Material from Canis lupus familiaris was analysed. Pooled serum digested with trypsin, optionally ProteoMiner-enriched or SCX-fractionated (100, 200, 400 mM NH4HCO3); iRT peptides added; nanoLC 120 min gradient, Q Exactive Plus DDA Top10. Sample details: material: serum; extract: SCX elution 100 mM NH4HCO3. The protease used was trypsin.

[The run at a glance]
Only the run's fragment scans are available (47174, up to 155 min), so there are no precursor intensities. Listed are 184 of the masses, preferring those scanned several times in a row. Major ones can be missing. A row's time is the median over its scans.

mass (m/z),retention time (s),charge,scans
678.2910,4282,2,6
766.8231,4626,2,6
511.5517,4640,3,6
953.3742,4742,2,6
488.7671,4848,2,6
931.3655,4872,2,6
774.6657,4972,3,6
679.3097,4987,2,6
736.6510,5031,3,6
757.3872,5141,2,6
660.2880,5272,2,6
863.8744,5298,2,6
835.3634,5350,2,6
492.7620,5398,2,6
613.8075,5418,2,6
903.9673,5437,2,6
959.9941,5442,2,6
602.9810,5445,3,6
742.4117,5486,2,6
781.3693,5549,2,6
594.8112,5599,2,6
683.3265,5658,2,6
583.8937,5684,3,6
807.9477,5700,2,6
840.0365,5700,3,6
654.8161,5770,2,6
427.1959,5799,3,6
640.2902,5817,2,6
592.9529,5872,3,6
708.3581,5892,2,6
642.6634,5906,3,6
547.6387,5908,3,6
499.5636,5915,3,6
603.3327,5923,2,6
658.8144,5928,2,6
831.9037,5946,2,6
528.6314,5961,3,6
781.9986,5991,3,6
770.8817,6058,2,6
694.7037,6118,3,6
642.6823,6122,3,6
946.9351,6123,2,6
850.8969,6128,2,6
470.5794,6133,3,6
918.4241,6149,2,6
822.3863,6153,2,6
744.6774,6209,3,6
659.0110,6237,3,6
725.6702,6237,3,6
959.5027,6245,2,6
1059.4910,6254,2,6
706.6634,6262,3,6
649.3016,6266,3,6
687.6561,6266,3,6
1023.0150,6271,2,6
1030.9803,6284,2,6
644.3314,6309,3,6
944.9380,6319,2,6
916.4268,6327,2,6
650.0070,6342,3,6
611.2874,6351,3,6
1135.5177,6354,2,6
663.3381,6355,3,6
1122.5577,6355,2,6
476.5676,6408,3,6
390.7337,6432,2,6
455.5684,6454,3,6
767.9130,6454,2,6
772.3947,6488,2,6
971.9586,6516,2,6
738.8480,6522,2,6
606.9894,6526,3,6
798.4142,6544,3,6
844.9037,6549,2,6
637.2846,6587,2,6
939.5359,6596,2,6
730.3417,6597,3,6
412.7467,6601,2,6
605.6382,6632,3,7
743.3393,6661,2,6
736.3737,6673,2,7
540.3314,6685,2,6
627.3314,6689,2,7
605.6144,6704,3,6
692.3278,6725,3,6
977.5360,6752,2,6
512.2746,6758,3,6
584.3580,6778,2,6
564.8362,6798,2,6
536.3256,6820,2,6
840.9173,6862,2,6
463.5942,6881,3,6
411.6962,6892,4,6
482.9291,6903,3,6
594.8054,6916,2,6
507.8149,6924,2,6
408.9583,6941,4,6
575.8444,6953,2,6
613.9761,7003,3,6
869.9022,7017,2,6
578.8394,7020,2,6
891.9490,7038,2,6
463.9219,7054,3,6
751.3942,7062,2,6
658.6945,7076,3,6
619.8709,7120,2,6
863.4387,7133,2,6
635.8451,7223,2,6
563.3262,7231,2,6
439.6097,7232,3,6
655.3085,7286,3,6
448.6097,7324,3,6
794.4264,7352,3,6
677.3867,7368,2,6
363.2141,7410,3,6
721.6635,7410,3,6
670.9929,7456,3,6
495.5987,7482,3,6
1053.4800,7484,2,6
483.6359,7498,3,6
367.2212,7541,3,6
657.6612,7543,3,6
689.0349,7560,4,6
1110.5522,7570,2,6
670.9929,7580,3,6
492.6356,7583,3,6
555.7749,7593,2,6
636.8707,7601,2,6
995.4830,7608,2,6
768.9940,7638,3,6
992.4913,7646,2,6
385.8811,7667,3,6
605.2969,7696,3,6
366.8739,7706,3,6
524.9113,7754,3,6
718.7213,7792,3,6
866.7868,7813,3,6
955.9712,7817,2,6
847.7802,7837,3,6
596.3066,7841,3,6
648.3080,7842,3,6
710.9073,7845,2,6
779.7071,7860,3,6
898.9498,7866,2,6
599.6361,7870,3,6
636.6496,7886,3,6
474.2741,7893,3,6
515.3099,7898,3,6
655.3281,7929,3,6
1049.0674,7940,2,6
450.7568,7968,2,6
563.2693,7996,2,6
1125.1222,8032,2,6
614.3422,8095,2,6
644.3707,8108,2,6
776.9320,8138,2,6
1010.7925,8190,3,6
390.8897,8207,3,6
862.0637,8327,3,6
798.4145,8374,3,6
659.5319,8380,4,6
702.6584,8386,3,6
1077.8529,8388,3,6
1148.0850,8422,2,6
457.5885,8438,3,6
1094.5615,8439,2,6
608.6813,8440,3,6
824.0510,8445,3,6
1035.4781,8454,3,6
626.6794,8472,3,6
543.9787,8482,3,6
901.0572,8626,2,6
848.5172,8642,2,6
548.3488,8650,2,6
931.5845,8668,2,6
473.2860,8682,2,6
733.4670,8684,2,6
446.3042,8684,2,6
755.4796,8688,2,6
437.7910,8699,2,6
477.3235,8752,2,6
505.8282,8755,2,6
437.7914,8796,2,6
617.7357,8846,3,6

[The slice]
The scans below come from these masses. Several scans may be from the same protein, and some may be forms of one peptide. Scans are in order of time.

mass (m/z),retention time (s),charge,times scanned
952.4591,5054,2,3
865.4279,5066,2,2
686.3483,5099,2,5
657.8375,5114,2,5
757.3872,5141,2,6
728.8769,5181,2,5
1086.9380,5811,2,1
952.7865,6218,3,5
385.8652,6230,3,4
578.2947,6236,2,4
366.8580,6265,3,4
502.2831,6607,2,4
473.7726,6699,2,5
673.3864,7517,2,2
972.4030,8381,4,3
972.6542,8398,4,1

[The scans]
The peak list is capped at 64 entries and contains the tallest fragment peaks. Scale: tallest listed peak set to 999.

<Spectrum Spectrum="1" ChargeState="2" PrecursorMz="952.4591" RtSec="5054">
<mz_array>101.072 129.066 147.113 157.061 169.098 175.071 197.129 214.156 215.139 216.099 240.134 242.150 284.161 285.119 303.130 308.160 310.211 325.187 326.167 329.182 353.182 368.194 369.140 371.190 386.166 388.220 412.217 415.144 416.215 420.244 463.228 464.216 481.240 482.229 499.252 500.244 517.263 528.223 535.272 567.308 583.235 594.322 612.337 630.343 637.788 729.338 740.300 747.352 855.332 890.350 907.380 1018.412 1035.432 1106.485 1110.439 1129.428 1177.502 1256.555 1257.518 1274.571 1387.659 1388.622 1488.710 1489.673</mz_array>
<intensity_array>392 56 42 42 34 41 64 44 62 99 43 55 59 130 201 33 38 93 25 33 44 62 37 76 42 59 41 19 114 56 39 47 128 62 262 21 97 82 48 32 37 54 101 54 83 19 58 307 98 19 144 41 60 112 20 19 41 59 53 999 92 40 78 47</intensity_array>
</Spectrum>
Possible identities: {"SSQLTLPAAQC[Carbamidomethyl]PDDSSVK": "99%"}
Explained peaks: y1 147.113, y4 420.244, y5 535.272, y7 747.352, y8 907.380, y9 1035.432, y10 1106.485, y11 1177.502, y12 1274.571, y12^2 637.788, y13 1387.659, y14 1488.710, b2 175.071, b3 303.130, b4 416.215, b5 517.263, b6 630.343, y7-18 729.338, y8-17 890.350, y9-17 1018.412, y12-18 1256.555, b2-18 157.061, b3-18 285.119, b5-18 499.252, b5-17 500.244, b6-18 612.337, a4 388.220, internal PA 169.098, internal LT-18 197.129, internal QL-28 214.156, internal LT 215.139, internal SQ 216.099, internal PAA 240.134, internal QL 242.150, internal SQL 329.182, internal PAAQ 368.194, internal PDDS 415.144, internal PAAQC[Carbamidomethyl] 528.223, Q immonium 101.072

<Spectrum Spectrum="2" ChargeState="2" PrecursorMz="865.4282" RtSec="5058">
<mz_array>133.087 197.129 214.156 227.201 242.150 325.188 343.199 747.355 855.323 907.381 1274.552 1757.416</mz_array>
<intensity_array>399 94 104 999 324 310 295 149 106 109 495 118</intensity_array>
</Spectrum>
Relative to scan 1, the neutral mass is about 174.06 Da lighter. The peaks in common include that scan's y7, y8 and y12. Shifted by that mass: that scan's b4 to 242.150 (b2 here), b5 to 343.199 (b3 here).
Possible identities: {"QLTLPAAQC[Carbamidomethyl]PDDSSVK": "90%"}
Explained peaks: y7 747.355, y8 907.381, y12 1274.552, b2 242.150, b3 343.199, b3-18 325.188, a2 214.156

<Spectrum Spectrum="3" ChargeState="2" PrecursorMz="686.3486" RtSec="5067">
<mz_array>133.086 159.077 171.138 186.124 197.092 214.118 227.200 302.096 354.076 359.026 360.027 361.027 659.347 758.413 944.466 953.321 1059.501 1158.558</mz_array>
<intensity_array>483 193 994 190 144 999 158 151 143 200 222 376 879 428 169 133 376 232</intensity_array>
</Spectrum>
Possible identities: {"VNVDE[Carbamidomethyl]VGGEALGR": "40%", "another sequence or form": "60%"}
Explained peaks: y7 659.347, y8 758.413, y9 944.466, y10 1059.501, y11 1158.558, b2 214.118, b2-17 197.092, a2 186.124, internal DE[Carbamidomethyl] 302.096

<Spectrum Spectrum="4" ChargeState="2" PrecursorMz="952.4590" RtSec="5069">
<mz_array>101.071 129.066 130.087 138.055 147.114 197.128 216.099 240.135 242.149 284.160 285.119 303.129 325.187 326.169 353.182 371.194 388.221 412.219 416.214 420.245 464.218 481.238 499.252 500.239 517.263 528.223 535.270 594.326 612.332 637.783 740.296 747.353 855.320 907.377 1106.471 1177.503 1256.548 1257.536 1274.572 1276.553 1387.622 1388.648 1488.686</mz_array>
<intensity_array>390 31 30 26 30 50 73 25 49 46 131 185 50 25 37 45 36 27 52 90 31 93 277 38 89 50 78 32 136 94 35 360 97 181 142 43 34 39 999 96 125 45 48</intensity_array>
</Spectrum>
The same precursor as scan 1 and at about the same time. Recurring here: scan 1's y5, y7, y8, y10, y11, y12, y12^2 and y14.
Possible identities: {"SSQLTLPAAQC[Carbamidomethyl]PDDSSVK": "99%"}
Explained peaks: y1 147.114, y4 420.245, y5 535.270, y7 747.353, y8 907.377, y10 1106.471, y11 1177.503, y12 1274.572, y12^2 637.783, y14 1488.686, b3 303.129, b4 416.214, b5 517.263, y1-17 130.087, y12-18 1256.548, y12-17 1257.536, b3-18 285.119, b5-18 499.252, b5-17 500.239, b6-18 612.332, a4 388.221, internal SQ 216.099, internal PAA 240.135, internal QL 242.149, internal PAAQC[Carbamidomethyl] 528.223, Q immonium 101.071

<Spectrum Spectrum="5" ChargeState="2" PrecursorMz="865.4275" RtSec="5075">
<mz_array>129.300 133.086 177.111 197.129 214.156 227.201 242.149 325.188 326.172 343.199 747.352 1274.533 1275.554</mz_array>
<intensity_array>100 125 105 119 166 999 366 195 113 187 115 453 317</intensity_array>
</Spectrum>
The same precursor as scan 2 and at about the same time. Shared peaks include scan 2's b2, b3 and y7.
Possible identities: {"QLTLPAAQC[Carbamidomethyl]PDDSSVK": "60%", "another sequence or form": "40%"}
Explained peaks: y7 747.352, b2 242.149, b3 343.199, b3-18 325.188, b3-17 326.172, a2 214.156

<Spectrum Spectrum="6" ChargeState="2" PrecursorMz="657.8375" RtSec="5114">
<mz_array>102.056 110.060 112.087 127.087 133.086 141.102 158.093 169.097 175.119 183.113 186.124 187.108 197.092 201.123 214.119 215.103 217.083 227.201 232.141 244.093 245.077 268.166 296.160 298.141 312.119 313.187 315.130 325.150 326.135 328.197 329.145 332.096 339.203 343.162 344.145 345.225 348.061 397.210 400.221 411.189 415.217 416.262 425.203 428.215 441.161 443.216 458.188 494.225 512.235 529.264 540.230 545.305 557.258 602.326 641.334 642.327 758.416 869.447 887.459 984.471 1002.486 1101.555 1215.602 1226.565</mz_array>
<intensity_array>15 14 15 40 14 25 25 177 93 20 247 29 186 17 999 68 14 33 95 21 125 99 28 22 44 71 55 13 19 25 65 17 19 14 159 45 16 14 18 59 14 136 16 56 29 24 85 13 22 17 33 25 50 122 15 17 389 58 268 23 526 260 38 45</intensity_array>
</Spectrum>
Possible identities: {"VNVDEVGGEALGR": "99%"}
Explained peaks: y1 175.119, y2 232.141, y3 345.225, y4 416.262, y5 545.305, y6 602.326, y8 758.416, y9 887.459, y10 1002.486, y11 1101.555, y12 1215.602, b2 214.119, b3 313.187, b4 428.215, b5 557.258, y1-17 158.093, y3-17 328.197, y7-18 641.334, y7-17 642.327, y9-18 869.447, y10-18 984.471, b2-17 197.092, b3-17 296.160, b4-17 411.189, b5-17 540.230, a2 186.124, a4 400.221, a5 529.264, internal VD-28 187.108, internal VD 215.103, internal DE-28 217.083, internal GGE 244.093, internal DE 245.077, internal GGEA 315.130, internal VDE-18 326.135, internal NVD 329.145, internal EVGG 343.162, internal VDE 344.145, internal VDEV 443.216, internal NVDE 458.188, E immonium 102.056, R-17 immonium 112.087

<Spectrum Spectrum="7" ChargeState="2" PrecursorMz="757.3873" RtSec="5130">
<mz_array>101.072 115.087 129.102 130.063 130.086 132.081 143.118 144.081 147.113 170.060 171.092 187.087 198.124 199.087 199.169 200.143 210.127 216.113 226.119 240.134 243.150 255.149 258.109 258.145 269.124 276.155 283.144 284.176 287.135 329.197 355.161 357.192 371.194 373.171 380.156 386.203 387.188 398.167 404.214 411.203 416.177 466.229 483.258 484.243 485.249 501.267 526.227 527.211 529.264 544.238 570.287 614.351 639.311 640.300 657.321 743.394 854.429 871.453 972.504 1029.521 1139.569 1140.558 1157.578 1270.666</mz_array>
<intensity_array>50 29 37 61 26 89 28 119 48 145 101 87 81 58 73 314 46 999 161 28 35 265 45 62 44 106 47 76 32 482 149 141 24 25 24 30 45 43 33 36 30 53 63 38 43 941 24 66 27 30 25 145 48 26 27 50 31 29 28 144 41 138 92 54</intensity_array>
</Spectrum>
Possible identities: {"[Carbamidomethyl]-WLQGTQELPQEK": "90%"}
Explained peaks: y1 147.113, y2 276.155, y3 404.214, y4 501.267, y5 614.351, y6 743.394, y7 871.453, y8 972.504, y9 1029.521, y10 1157.578, y11 1270.666, b2 357.192, b3 485.249, y1-18 129.102, y1-17 130.086, y2-18 258.145, y3-18 386.203, y3-17 387.188, y4-18 483.258, y4-17 484.243, y7-17 854.429, y10-18 1139.569, y10-17 1140.558, y10-18^2 570.287, a1 216.113, a2 329.197, internal PQ-28 198.124, internal PQ 226.119, internal QE 258.109, internal QGT-18 269.124, internal QGT 287.135, internal PQE 355.161, internal QEL 371.194, internal GTQE 416.177, Q immonium 101.072

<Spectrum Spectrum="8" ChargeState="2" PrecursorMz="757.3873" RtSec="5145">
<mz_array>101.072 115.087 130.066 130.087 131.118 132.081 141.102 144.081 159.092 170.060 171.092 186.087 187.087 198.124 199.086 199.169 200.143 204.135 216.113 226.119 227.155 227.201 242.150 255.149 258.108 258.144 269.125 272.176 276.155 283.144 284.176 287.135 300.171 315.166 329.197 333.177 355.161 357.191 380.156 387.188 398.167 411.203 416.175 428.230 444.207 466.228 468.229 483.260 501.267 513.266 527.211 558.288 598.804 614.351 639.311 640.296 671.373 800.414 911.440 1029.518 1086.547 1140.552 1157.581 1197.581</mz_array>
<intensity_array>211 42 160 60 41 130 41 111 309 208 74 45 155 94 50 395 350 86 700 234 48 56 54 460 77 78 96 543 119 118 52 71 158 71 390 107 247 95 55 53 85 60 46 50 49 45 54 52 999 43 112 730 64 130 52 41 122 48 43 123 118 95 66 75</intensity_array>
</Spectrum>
The same precursor as scan 7 and at about the same time. A modification may sit on another residue here, which would move the fragments between the two sites. Shared peaks include that scan's y2, y4 and y5.
Possible identities: {"WLQGTQE[Carbamidomethyl]LPQEK": "55%", "WLQGTQELPQE[Carbamidomethyl]K": "15%", "another sequence or form": "30%"}
Explained peaks under the best match: y2 276.155, y4 501.267, y5 614.351, y6 800.414, y8 1029.518, y9 1086.547, b2 300.171, b3 428.230, y1-17 130.087, y2-18 258.144, y3-17 387.188, y4-18 483.260, y7-17 911.440, y10-17 1197.581, y10-18^2 598.804, b3-17 411.203, b4-17 468.229, a2 272.176, internal QGT-18 269.125, internal QGT 287.135, internal PQE 355.161, internal TQE[Carbamidomethyl]-18 398.167, internal TQE[Carbamidomethyl] 416.175, Q immonium 101.072, W immonium 159.092

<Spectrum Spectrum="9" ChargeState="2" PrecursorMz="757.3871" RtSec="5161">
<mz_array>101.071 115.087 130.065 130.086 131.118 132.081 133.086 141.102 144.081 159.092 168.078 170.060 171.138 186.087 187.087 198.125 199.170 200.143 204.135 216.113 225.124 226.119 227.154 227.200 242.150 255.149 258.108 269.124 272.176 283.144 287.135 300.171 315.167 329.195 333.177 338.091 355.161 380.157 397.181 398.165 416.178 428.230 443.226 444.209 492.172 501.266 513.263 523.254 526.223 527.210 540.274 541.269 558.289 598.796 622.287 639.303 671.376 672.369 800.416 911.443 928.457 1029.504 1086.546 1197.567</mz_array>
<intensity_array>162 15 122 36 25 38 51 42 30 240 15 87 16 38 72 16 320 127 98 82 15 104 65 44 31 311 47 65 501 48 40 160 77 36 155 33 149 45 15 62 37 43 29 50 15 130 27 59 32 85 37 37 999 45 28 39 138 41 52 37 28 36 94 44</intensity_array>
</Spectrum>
Possible identities: {"WLQGTQELPQE[Carbamidomethyl]K": "70%", "WLQGTQELPQEK[Carbamidomethyl]": "5%", "another sequence or form": "25%"}
Explained peaks under the best match: y2 333.177, y4 558.289, y5 671.376, y6 800.416, y9 1086.546, b2 300.171, b3 428.230, y1-17 130.086, y2-18 315.167, y3-18 443.226, y3-17 444.209, y4-18 540.274, y4-17 541.269, y7-17 911.443, y10-17 1197.567, y10-18^2 598.796, a2 272.176, internal QG 186.087, internal PQ-28 198.125, internal PQ 226.119, internal LQ 242.150, internal QE 258.108, internal QGT-18 269.124, internal QGT 287.135, internal GTQE 416.178, Q immonium 101.071, W immonium 159.092

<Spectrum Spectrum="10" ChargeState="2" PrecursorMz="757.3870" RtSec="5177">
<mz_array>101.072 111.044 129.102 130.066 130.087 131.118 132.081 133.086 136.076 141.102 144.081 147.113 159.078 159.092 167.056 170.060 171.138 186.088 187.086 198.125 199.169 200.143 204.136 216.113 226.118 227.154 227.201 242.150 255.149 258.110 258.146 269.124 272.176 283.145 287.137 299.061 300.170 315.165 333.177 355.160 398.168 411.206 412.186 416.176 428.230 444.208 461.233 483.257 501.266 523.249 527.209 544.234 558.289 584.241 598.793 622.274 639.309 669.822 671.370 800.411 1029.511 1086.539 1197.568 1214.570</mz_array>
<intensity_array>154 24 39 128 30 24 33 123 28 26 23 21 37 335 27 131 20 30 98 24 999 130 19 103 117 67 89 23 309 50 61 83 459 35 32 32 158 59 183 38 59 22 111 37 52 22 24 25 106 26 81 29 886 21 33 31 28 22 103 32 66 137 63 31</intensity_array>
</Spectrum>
Possible identities: {"WLQGTQELPQE[Carbamidomethyl]K": "75%", "another sequence or form": "25%"}
Explained peaks: y1 147.113, y2 333.177, y3 461.233, y4 558.289, y5 671.370, y6 800.411, y8 1029.511, y9 1086.539, b2 300.170, b3 428.230, y1-18 129.102, y1-17 130.087, y2-18 315.165, y3-17 444.208, y10-17 1197.568, y10-18^2 598.793, b3-17 411.206, a2 272.176, internal GT 159.078, internal QG 186.088, internal PQ-28 198.125, internal PQ 226.118, internal LQ 242.150, internal QE 258.110, internal QGT-18 269.124, internal QGT 287.137, internal GTQE 416.176, Q immonium 101.072, W immonium 159.092

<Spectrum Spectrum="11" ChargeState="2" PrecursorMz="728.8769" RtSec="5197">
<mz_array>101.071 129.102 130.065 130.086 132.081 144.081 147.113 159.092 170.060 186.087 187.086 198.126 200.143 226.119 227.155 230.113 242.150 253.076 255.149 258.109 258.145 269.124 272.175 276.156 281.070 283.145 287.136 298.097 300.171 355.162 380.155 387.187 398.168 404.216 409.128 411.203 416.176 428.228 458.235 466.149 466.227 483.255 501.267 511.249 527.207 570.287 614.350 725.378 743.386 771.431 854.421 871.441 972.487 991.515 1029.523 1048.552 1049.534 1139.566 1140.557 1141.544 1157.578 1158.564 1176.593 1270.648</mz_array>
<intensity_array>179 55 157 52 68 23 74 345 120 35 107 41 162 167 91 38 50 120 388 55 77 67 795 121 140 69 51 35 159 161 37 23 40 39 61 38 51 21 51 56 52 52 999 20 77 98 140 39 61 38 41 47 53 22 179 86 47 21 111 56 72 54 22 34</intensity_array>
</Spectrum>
Relative to scan 7, the neutral mass is about 57.02 Da lighter. Shared peaks include scan 7's y4, y5, y6, y7, y8, y9, y10 and y11. Shifted by that mass: that scan's b2 to 300.171, b3 to 428.228.
Possible identities: {"WLQGTQELPQEK": "99%"}
Explained peaks: y1 147.113, y2 276.156, y3 404.216, y4 501.267, y5 614.350, y6 743.386, y7 871.441, y8 972.487, y9 1029.523, y10 1157.578, y11 1270.648, b2 300.171, b3 428.228, y1-18 129.102, y1-17 130.086, y2-18 258.145, y3-17 387.187, y4-18 483.255, y6-18 725.378, y7-17 854.421, y10-18 1139.566, y10-17 1140.557, y10-18^2 570.287, b3-17 411.203, a2 272.175, internal QG 186.087, internal PQ 226.119, internal TQ 230.113, internal LQ 242.150, internal QE 258.109, internal QGT-18 269.124, internal QGT 287.136, internal PQE 355.162, internal GTQE 416.176, Q immonium 101.071, W immonium 159.092

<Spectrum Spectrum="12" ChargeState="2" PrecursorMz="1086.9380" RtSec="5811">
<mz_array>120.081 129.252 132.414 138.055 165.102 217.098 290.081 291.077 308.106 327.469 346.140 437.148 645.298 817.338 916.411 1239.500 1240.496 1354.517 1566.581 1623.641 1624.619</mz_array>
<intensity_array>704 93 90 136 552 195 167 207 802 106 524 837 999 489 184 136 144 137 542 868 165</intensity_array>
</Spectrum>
Possible identities: {"FC[Carbamidomethyl]EIGPDDC[Carbamidomethyl]YVGDGYSYR": "90%"}
Explained peaks: y5 645.298, y7 817.338, y8 916.411, y10 1239.500, y11 1354.517, y14 1623.641, b2 308.106, b3 437.148, internal C[Carbamidomethyl]E 290.081, F immonium 120.081, y10 13C 1240.496

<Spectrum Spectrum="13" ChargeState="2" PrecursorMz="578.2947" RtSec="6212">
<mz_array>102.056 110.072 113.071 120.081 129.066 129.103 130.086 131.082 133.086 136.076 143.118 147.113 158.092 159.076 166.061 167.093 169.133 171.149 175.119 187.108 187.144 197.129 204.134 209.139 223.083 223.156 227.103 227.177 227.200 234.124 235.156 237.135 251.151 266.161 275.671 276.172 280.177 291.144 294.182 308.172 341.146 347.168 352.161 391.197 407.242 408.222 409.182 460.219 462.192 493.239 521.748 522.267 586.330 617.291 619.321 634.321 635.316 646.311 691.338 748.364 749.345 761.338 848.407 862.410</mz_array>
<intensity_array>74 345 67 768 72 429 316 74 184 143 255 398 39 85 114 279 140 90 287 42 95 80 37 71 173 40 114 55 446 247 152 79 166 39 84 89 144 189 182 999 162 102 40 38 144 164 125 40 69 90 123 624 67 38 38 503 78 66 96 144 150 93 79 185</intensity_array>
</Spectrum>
Possible identities: {"[Carbamidomethyl]-LHVDPENFK": "40%", "LH[Carbamidomethyl]VDPENFK": "35%", "another sequence or form": "25%"}
Explained peaks under the best match: y1 147.113, y2 294.182, y3 408.222, y5 634.321, y6 749.345, y7 848.407, y8^2 493.239, b2 308.172, b3 407.242, b4 522.267, b5 619.321, b6 748.364, b7 862.410, y1-18 129.103, y1-17 130.086, y2-18 276.172, y3-17 391.197, y5-17 617.291, a1 143.118, a2 280.177, internal HV-28 209.139, internal PE 227.103, internal HV 237.135, internal PEN 341.146, internal HVD 352.161, E immonium 102.056, H immonium 110.072, F immonium 120.081

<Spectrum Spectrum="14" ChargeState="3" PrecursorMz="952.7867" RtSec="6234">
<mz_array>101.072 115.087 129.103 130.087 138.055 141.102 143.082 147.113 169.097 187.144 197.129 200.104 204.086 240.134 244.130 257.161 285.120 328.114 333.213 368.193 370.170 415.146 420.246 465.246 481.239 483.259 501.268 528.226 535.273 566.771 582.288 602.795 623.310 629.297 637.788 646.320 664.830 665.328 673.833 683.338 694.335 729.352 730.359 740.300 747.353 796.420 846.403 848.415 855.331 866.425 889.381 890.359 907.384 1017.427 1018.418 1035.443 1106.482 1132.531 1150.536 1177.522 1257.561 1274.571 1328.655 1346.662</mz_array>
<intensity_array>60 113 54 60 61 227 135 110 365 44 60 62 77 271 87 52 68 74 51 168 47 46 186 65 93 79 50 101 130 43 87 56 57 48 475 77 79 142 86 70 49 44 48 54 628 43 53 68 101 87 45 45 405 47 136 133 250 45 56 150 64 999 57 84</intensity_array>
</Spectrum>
Possible identities: unassigned

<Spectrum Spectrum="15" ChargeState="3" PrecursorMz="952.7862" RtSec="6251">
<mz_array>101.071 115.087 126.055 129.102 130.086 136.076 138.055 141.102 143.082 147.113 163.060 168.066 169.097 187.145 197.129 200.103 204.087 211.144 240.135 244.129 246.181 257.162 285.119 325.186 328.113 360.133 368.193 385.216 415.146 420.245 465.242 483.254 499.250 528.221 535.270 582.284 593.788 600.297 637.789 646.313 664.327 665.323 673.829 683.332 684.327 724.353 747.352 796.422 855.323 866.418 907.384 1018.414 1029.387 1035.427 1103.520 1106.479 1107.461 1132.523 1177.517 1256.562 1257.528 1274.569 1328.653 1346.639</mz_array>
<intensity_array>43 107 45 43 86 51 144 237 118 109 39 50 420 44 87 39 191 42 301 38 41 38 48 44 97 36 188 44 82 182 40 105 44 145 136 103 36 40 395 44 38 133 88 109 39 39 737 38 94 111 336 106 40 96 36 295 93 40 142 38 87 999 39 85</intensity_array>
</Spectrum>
Possible identities: none found

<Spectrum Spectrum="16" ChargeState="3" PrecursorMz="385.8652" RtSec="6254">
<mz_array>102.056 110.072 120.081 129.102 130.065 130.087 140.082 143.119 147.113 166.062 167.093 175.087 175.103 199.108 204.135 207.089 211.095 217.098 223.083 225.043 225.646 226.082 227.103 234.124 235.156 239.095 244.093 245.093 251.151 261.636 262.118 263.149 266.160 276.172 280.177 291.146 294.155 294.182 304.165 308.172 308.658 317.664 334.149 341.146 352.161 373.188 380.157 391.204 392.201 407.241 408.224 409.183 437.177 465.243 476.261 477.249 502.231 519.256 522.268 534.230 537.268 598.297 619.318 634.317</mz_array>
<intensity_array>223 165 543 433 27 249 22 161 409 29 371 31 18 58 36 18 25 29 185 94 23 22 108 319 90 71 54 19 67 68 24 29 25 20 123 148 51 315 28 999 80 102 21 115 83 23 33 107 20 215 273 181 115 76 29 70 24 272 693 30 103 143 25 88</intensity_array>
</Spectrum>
Possible identities: {"LH[Carbamidomethyl]VDPENFK": "40%", "[Carbamidomethyl]-LHVDPENFK": "30%", "another sequence or form": "30%"}
Explained peaks under the best match: y1 147.113, y2 294.182, y3 408.224, y4 537.268, y5 634.317, y5^2 317.664, b2 308.172, b3 407.241, b4 522.268, b4^2 261.636, b5 619.318, y1-18 129.102, y1-17 130.087, y2-18 276.172, y4-18 519.256, y5-18^2 308.658, a2 280.177, internal PE-28 199.108, internal EN-18 226.082, internal PE 227.103, internal NF-28 234.124, internal EN 244.093, internal NF 262.118, internal H[Carbamidomethyl]V-28 266.160, internal H[Carbamidomethyl]V 294.155, internal PEN 341.146, internal H[Carbamidomethyl]VD 409.183, E immonium 102.056, H immonium 110.072, F immonium 120.081

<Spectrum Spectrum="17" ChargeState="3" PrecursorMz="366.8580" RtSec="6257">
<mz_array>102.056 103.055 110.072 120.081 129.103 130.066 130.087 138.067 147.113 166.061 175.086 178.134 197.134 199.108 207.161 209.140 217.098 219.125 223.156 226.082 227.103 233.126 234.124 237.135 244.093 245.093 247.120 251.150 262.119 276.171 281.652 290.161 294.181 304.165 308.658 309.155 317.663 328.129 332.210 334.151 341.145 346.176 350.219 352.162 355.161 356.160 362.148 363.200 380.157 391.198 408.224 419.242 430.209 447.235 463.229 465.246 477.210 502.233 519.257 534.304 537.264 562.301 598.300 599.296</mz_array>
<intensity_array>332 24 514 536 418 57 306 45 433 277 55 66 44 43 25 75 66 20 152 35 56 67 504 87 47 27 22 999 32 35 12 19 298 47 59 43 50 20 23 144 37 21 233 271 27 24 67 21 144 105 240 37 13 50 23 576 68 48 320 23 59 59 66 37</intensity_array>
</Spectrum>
Possible identities: {"LHVDPENFK": "99%"}
Explained peaks: y1 147.113, y2 294.181, y3 408.224, y4 537.264, y5^2 317.663, b2 251.150, b3 350.219, b4 465.246, b4^2 233.126, b5 562.301, b5^2 281.652, b6^2 346.176, y1-18 129.103, y1-17 130.087, y2-18 276.171, y3-17 391.198, y4-18 519.257, y5-18^2 308.658, b3-18 332.210, b4-18 447.235, a2 223.156, a5 534.304, internal PE-28 199.108, internal HV-28 209.140, internal EN-18 226.082, internal PE 227.103, internal NF-28 234.124, internal HV 237.135, internal EN 244.093, internal NF 262.119, internal PEN 341.145, internal HVD 352.162, E immonium 102.056, H immonium 110.072, F immonium 120.081

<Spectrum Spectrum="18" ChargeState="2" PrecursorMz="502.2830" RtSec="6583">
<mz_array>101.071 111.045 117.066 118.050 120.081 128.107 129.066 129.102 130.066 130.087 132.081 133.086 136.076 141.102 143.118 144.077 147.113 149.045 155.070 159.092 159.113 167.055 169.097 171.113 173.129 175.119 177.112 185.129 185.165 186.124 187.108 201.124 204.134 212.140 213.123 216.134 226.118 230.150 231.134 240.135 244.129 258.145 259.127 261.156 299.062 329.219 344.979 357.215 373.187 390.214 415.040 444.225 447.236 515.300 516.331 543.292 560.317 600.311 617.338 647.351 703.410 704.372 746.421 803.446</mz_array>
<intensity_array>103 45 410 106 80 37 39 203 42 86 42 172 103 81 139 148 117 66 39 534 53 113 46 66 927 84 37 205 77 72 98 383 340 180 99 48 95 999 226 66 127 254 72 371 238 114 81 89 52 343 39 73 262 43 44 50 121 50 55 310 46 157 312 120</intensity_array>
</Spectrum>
Possible identities: {"[Carbamidomethyl]-SLVSGLWGK": "70%", "another sequence or form": "30%"}
Explained peaks: y1 147.113, y2 204.134, y3 390.214, y5 560.317, y6 647.351, y7 746.421, b2 258.145, b3 357.215, y1-18 129.102, y1-17 130.087, y2-18 186.124, y2-17 187.108, y3-17 373.187, y5-17 543.292, b2-18 240.135, a1 117.066, a2 230.150, a3 329.219, internal GL-28 143.118, internal GL 171.113, internal VSG-18 226.118, internal VSG 244.129, internal SGLW 444.225, W immonium 159.092

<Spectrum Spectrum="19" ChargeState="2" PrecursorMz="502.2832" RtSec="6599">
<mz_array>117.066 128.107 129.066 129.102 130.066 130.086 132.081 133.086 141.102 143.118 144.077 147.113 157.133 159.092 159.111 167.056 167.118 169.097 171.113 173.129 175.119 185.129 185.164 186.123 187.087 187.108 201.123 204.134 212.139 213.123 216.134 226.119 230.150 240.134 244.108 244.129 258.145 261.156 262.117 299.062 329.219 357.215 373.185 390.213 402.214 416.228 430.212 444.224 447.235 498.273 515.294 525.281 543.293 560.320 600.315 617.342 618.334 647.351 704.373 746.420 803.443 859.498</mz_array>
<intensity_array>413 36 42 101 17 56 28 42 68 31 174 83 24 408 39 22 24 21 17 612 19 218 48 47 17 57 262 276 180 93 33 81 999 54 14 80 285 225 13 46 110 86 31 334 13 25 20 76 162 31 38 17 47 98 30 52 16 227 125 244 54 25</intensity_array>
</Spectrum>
Possible identities: {"[Carbamidomethyl]-SLVSGLWGK": "90%"}
Explained peaks: y1 147.113, y2 204.134, y3 390.213, y5 560.320, y6 647.351, y7 746.420, y8 859.498, b2 258.145, b3 357.215, y1-18 129.102, y1-17 130.086, y2-18 186.123, y2-17 187.108, y3-17 373.185, y5-17 543.293, b2-18 240.134, a1 117.066, a2 230.150, a3 329.219, internal GL-28 143.118, internal GL 171.113, internal VSG-18 226.119, internal WG 244.108, internal VSG 244.129, internal SGLW 444.224, W immonium 159.092

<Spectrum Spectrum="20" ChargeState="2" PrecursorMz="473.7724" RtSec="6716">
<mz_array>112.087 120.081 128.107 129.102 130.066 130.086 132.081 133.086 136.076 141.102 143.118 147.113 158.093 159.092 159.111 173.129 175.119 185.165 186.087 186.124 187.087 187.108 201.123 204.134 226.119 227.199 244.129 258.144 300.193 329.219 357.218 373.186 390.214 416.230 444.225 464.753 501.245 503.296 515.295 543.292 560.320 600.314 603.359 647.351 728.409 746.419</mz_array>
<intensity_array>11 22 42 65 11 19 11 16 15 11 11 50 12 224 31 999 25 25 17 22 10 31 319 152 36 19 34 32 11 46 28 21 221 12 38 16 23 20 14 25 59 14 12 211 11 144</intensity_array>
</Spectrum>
Compared with scan 19, the neutral mass is about 57.02 Da lighter. The peaks in common include scan 19's y1, y2, y3, y5, y6 and y7. Moved by the same mass: scan 19's b2 to 201.123, b3 to 300.193.
Possible identities: {"SLVSGLWGK": "99%"}
Explained peaks: y1 147.113, y2 204.134, y3 390.214, y4 503.296, y5 560.320, y6 647.351, y7 746.419, b2 201.123, b3 300.193, y1-18 129.102, y1-17 130.086, y2-18 186.124, y2-17 187.108, y3-17 373.186, y5-17 543.292, y7-18 728.409, a2 173.129, internal VSG-18 226.119, internal VSG 244.129, internal SGL 258.144, internal SGLW 444.225, W immonium 159.092

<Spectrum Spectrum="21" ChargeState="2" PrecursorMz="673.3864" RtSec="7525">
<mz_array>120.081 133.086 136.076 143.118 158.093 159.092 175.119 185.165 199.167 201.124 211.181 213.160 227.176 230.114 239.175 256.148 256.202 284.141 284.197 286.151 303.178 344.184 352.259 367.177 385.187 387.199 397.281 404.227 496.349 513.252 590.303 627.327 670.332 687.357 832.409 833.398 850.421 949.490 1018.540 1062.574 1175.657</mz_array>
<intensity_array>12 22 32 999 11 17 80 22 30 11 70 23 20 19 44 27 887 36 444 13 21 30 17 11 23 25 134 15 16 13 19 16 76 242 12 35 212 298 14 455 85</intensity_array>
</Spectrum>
Possible identities: {"[Carbamidomethyl]-LLIVYPWTQR": "85%", "another sequence or form": "15%"}
Explained peaks: y1 175.119, y2 303.178, y3 404.227, y4 590.303, y5 687.357, y5^2 344.184, y6 850.421, y7 949.490, y8 1062.574, y9 1175.657, b2 284.197, b3 397.281, b4 496.349, y1-17 158.093, y2-17 286.151, y3-17 387.199, y5-17 670.332, y6-18 832.409, y6-17 833.398, a1 143.118, a2 256.202, internal IV-28 185.165, internal IV 213.160, internal LI 227.176, internal TQ 230.114, internal PW 284.141, internal PWT-18 367.177, internal PWT 385.187, Y immonium 136.076, W immonium 159.092

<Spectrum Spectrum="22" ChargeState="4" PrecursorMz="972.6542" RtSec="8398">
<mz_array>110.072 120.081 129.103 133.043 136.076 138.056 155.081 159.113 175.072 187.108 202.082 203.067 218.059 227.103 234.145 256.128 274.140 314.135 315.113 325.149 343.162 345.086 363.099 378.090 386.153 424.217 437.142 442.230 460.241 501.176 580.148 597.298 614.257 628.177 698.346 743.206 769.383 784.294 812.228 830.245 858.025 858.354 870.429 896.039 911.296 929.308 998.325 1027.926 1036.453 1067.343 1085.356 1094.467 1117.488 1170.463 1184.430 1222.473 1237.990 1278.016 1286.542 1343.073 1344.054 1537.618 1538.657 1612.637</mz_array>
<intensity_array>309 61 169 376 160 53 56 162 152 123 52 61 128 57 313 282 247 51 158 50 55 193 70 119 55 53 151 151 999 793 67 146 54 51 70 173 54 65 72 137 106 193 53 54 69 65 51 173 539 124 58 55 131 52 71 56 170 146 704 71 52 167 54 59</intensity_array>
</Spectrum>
Possible identities: {"DSC[Carbamidomethyl]GC[Carbamidomethyl]YSVSSVLPGC[Carbamidomethyl]ADPWNHGDTFSC[Carbamidomethyl]TATHPESK via the M+1 peak": "99%"}
Explained peaks: y2 234.145, y4 460.241, y5 597.298, y6 698.346, y7 769.383, y8 870.429, y10 1117.488, y18^2 1036.453, y22^2 1237.990, y23^2 1286.542, y23^3 858.025, y24^2 1343.073, b2 203.067, b3 363.099, b5 580.148, b6 743.206, b7 830.245, b8 929.308, y1-18 129.103, y4-18 442.230, y18-17^2 1027.926, y23-17^2 1278.016, b3-18 345.086, b7-18 812.228, b8-18 911.296, b9-18 998.325, b10-18 1085.356, b11-18 1184.430, a2 175.072, internal PG 155.081, internal SV-28 159.113, internal SV 187.108, internal C[Carbamidomethyl]G 218.059, internal PE 227.103, internal SVS-18 256.128, internal SVS 274.140, internal PES 314.135, internal PGC[Carbamidomethyl] 315.113, internal C[Carbamidomethyl]GC[Carbamidomethyl] 378.090, internal PGC[Carbamidomethyl]AD 501.176, H immonium 110.072, F immonium 120.081, C(cam) immonium 133.043, Y immonium 136.076, y23^3 13C 858.354

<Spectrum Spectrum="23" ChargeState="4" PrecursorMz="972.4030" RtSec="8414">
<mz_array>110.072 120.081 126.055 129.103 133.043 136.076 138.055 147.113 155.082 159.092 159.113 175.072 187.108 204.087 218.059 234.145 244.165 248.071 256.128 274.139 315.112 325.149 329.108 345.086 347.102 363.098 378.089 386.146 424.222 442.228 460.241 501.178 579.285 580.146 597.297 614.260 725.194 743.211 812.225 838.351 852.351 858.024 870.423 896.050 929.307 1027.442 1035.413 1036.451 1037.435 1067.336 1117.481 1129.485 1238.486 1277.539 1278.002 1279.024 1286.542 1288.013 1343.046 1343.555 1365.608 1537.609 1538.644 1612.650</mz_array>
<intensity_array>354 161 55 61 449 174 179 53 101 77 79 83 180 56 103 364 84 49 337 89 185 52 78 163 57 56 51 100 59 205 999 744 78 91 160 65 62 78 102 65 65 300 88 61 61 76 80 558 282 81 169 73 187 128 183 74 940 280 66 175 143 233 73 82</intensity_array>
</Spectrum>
Possible identities: {"DSC[Carbamidomethyl]GC[Carbamidomethyl]YSVSSVLPGC[Carbamidomethyl]ADPWNHGDTFSC[Carbamidomethyl]TATHPESK": "90%"}
Explained peaks: y1 147.113, y2 234.145, y4 460.241, y5 597.297, y8 870.423, y10 1117.481, y12 1365.608, y18^2 1036.451, y20^2 1129.485, y23^2 1286.542, y23^3 858.024, b3 363.098, b5 580.146, b6 743.211, b8 929.307, y1-18 129.103, y4-18 442.228, y5-18 579.285, y18-18^2 1027.442, y23-18^2 1277.539, y23-17^2 1278.002, b3-18 345.086, b6-18 725.194, b7-18 812.225, a2 175.072, internal PG 155.082, internal SV-28 159.113, internal SV 187.108, internal C[Carbamidomethyl]G 218.059, internal SC[Carbamidomethyl] 248.071, internal SVS-18 256.128, internal SVS 274.139, internal PGC[Carbamidomethyl] 315.112, internal C[Carbamidomethyl]AD 347.102, internal C[Carbamidomethyl]GC[Carbamidomethyl] 378.089, internal PGC[Carbamidomethyl]A 386.146, internal PGC[Carbamidomethyl]AD 501.178, H immonium 110.072, F immonium 120.081, C(cam) immonium 133.043, Y immonium 136.076, W immonium 159.092

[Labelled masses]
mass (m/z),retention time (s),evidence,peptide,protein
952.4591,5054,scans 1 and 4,SSQLTLPAAQC[Carbamidomethyl]PDDSSVK,Ig-like domain-containing protein (A0A8C0Q611)
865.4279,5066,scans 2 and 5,QLTLPAAQC[Carbamidomethyl]PDDSSVK,Ig-like domain-containing protein (A0A8C0Q611)
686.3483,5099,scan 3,VNVDE[Carbamidomethyl]VGGEALGR (only a guess),"HBB (or a close relative), if the peptide is right"
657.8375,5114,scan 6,VNVDEVGGEALGR,HBB (or a close relative)
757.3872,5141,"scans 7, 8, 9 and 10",[Carbamidomethyl]-WLQGTQELPQEK,Ig-like domain-containing protein (A0A8C0Q611)
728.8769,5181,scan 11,WLQGTQELPQEK,Ig-like domain-containing protein (A0A8C0Q611)
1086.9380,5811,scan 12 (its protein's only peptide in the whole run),FC[Carbamidomethyl]EIGPDDC[Carbamidomethyl]YVGDGYSYR,Factor VII-activating protease (A0A8C0TDB5) (rests on one peptide)
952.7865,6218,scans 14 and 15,unknown,-
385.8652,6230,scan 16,LH[Carbamidomethyl]VDPENFK (only a guess),"HBB (or a close relative), if the peptide is right"
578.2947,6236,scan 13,[Carbamidomethyl]-LHVDPENFK (only a guess),"HBB (or a close relative), if the peptide is right"
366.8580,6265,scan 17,LHVDPENFK,HBB (or a close relative)
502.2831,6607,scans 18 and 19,[Carbamidomethyl]-SLVSGLWGK,HBB (or a close relative)
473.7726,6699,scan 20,SLVSGLWGK,HBB (or a close relative)
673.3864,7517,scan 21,[Carbamidomethyl]-LLIVYPWTQR,HBB (or a close relative)
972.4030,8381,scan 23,DSC[Carbamidomethyl]GC[Carbamidomethyl]YSVSSVLPGC[Carbamidomethyl]ADPWNHGDTFSC[Carbamidomethyl]TATHPESK,Ig-like domain-containing protein (A0A8C0Q611)
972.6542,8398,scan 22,DSC[Carbamidomethyl]GC[Carbamidomethyl]YSVSSVLPGC[Carbamidomethyl]ADPWNHGDTFSC[Carbamidomethyl]TATHPESK via the M+1 peak,Ig-like domain-containing protein (A0A8C0Q611)

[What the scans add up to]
- Scans 1, 2, 4, 7, 11, 22 and 23: 4 peptides of Ig-like domain-containing protein (A0A8C0Q611). These scans cover residues 175-192, 278-312 and 364-375 of its 452 residues. Scans 5, 8, 9 and 10 may belong here too.
- Scans 6, 17, 19, 20 and 21: 4 peptides of Hemoglobin subunit beta (HBB, P60524). These scans cover residues 9-40 and 96-104 of its 146 residues. Scans 3, 13, 16 and 18 may belong here too.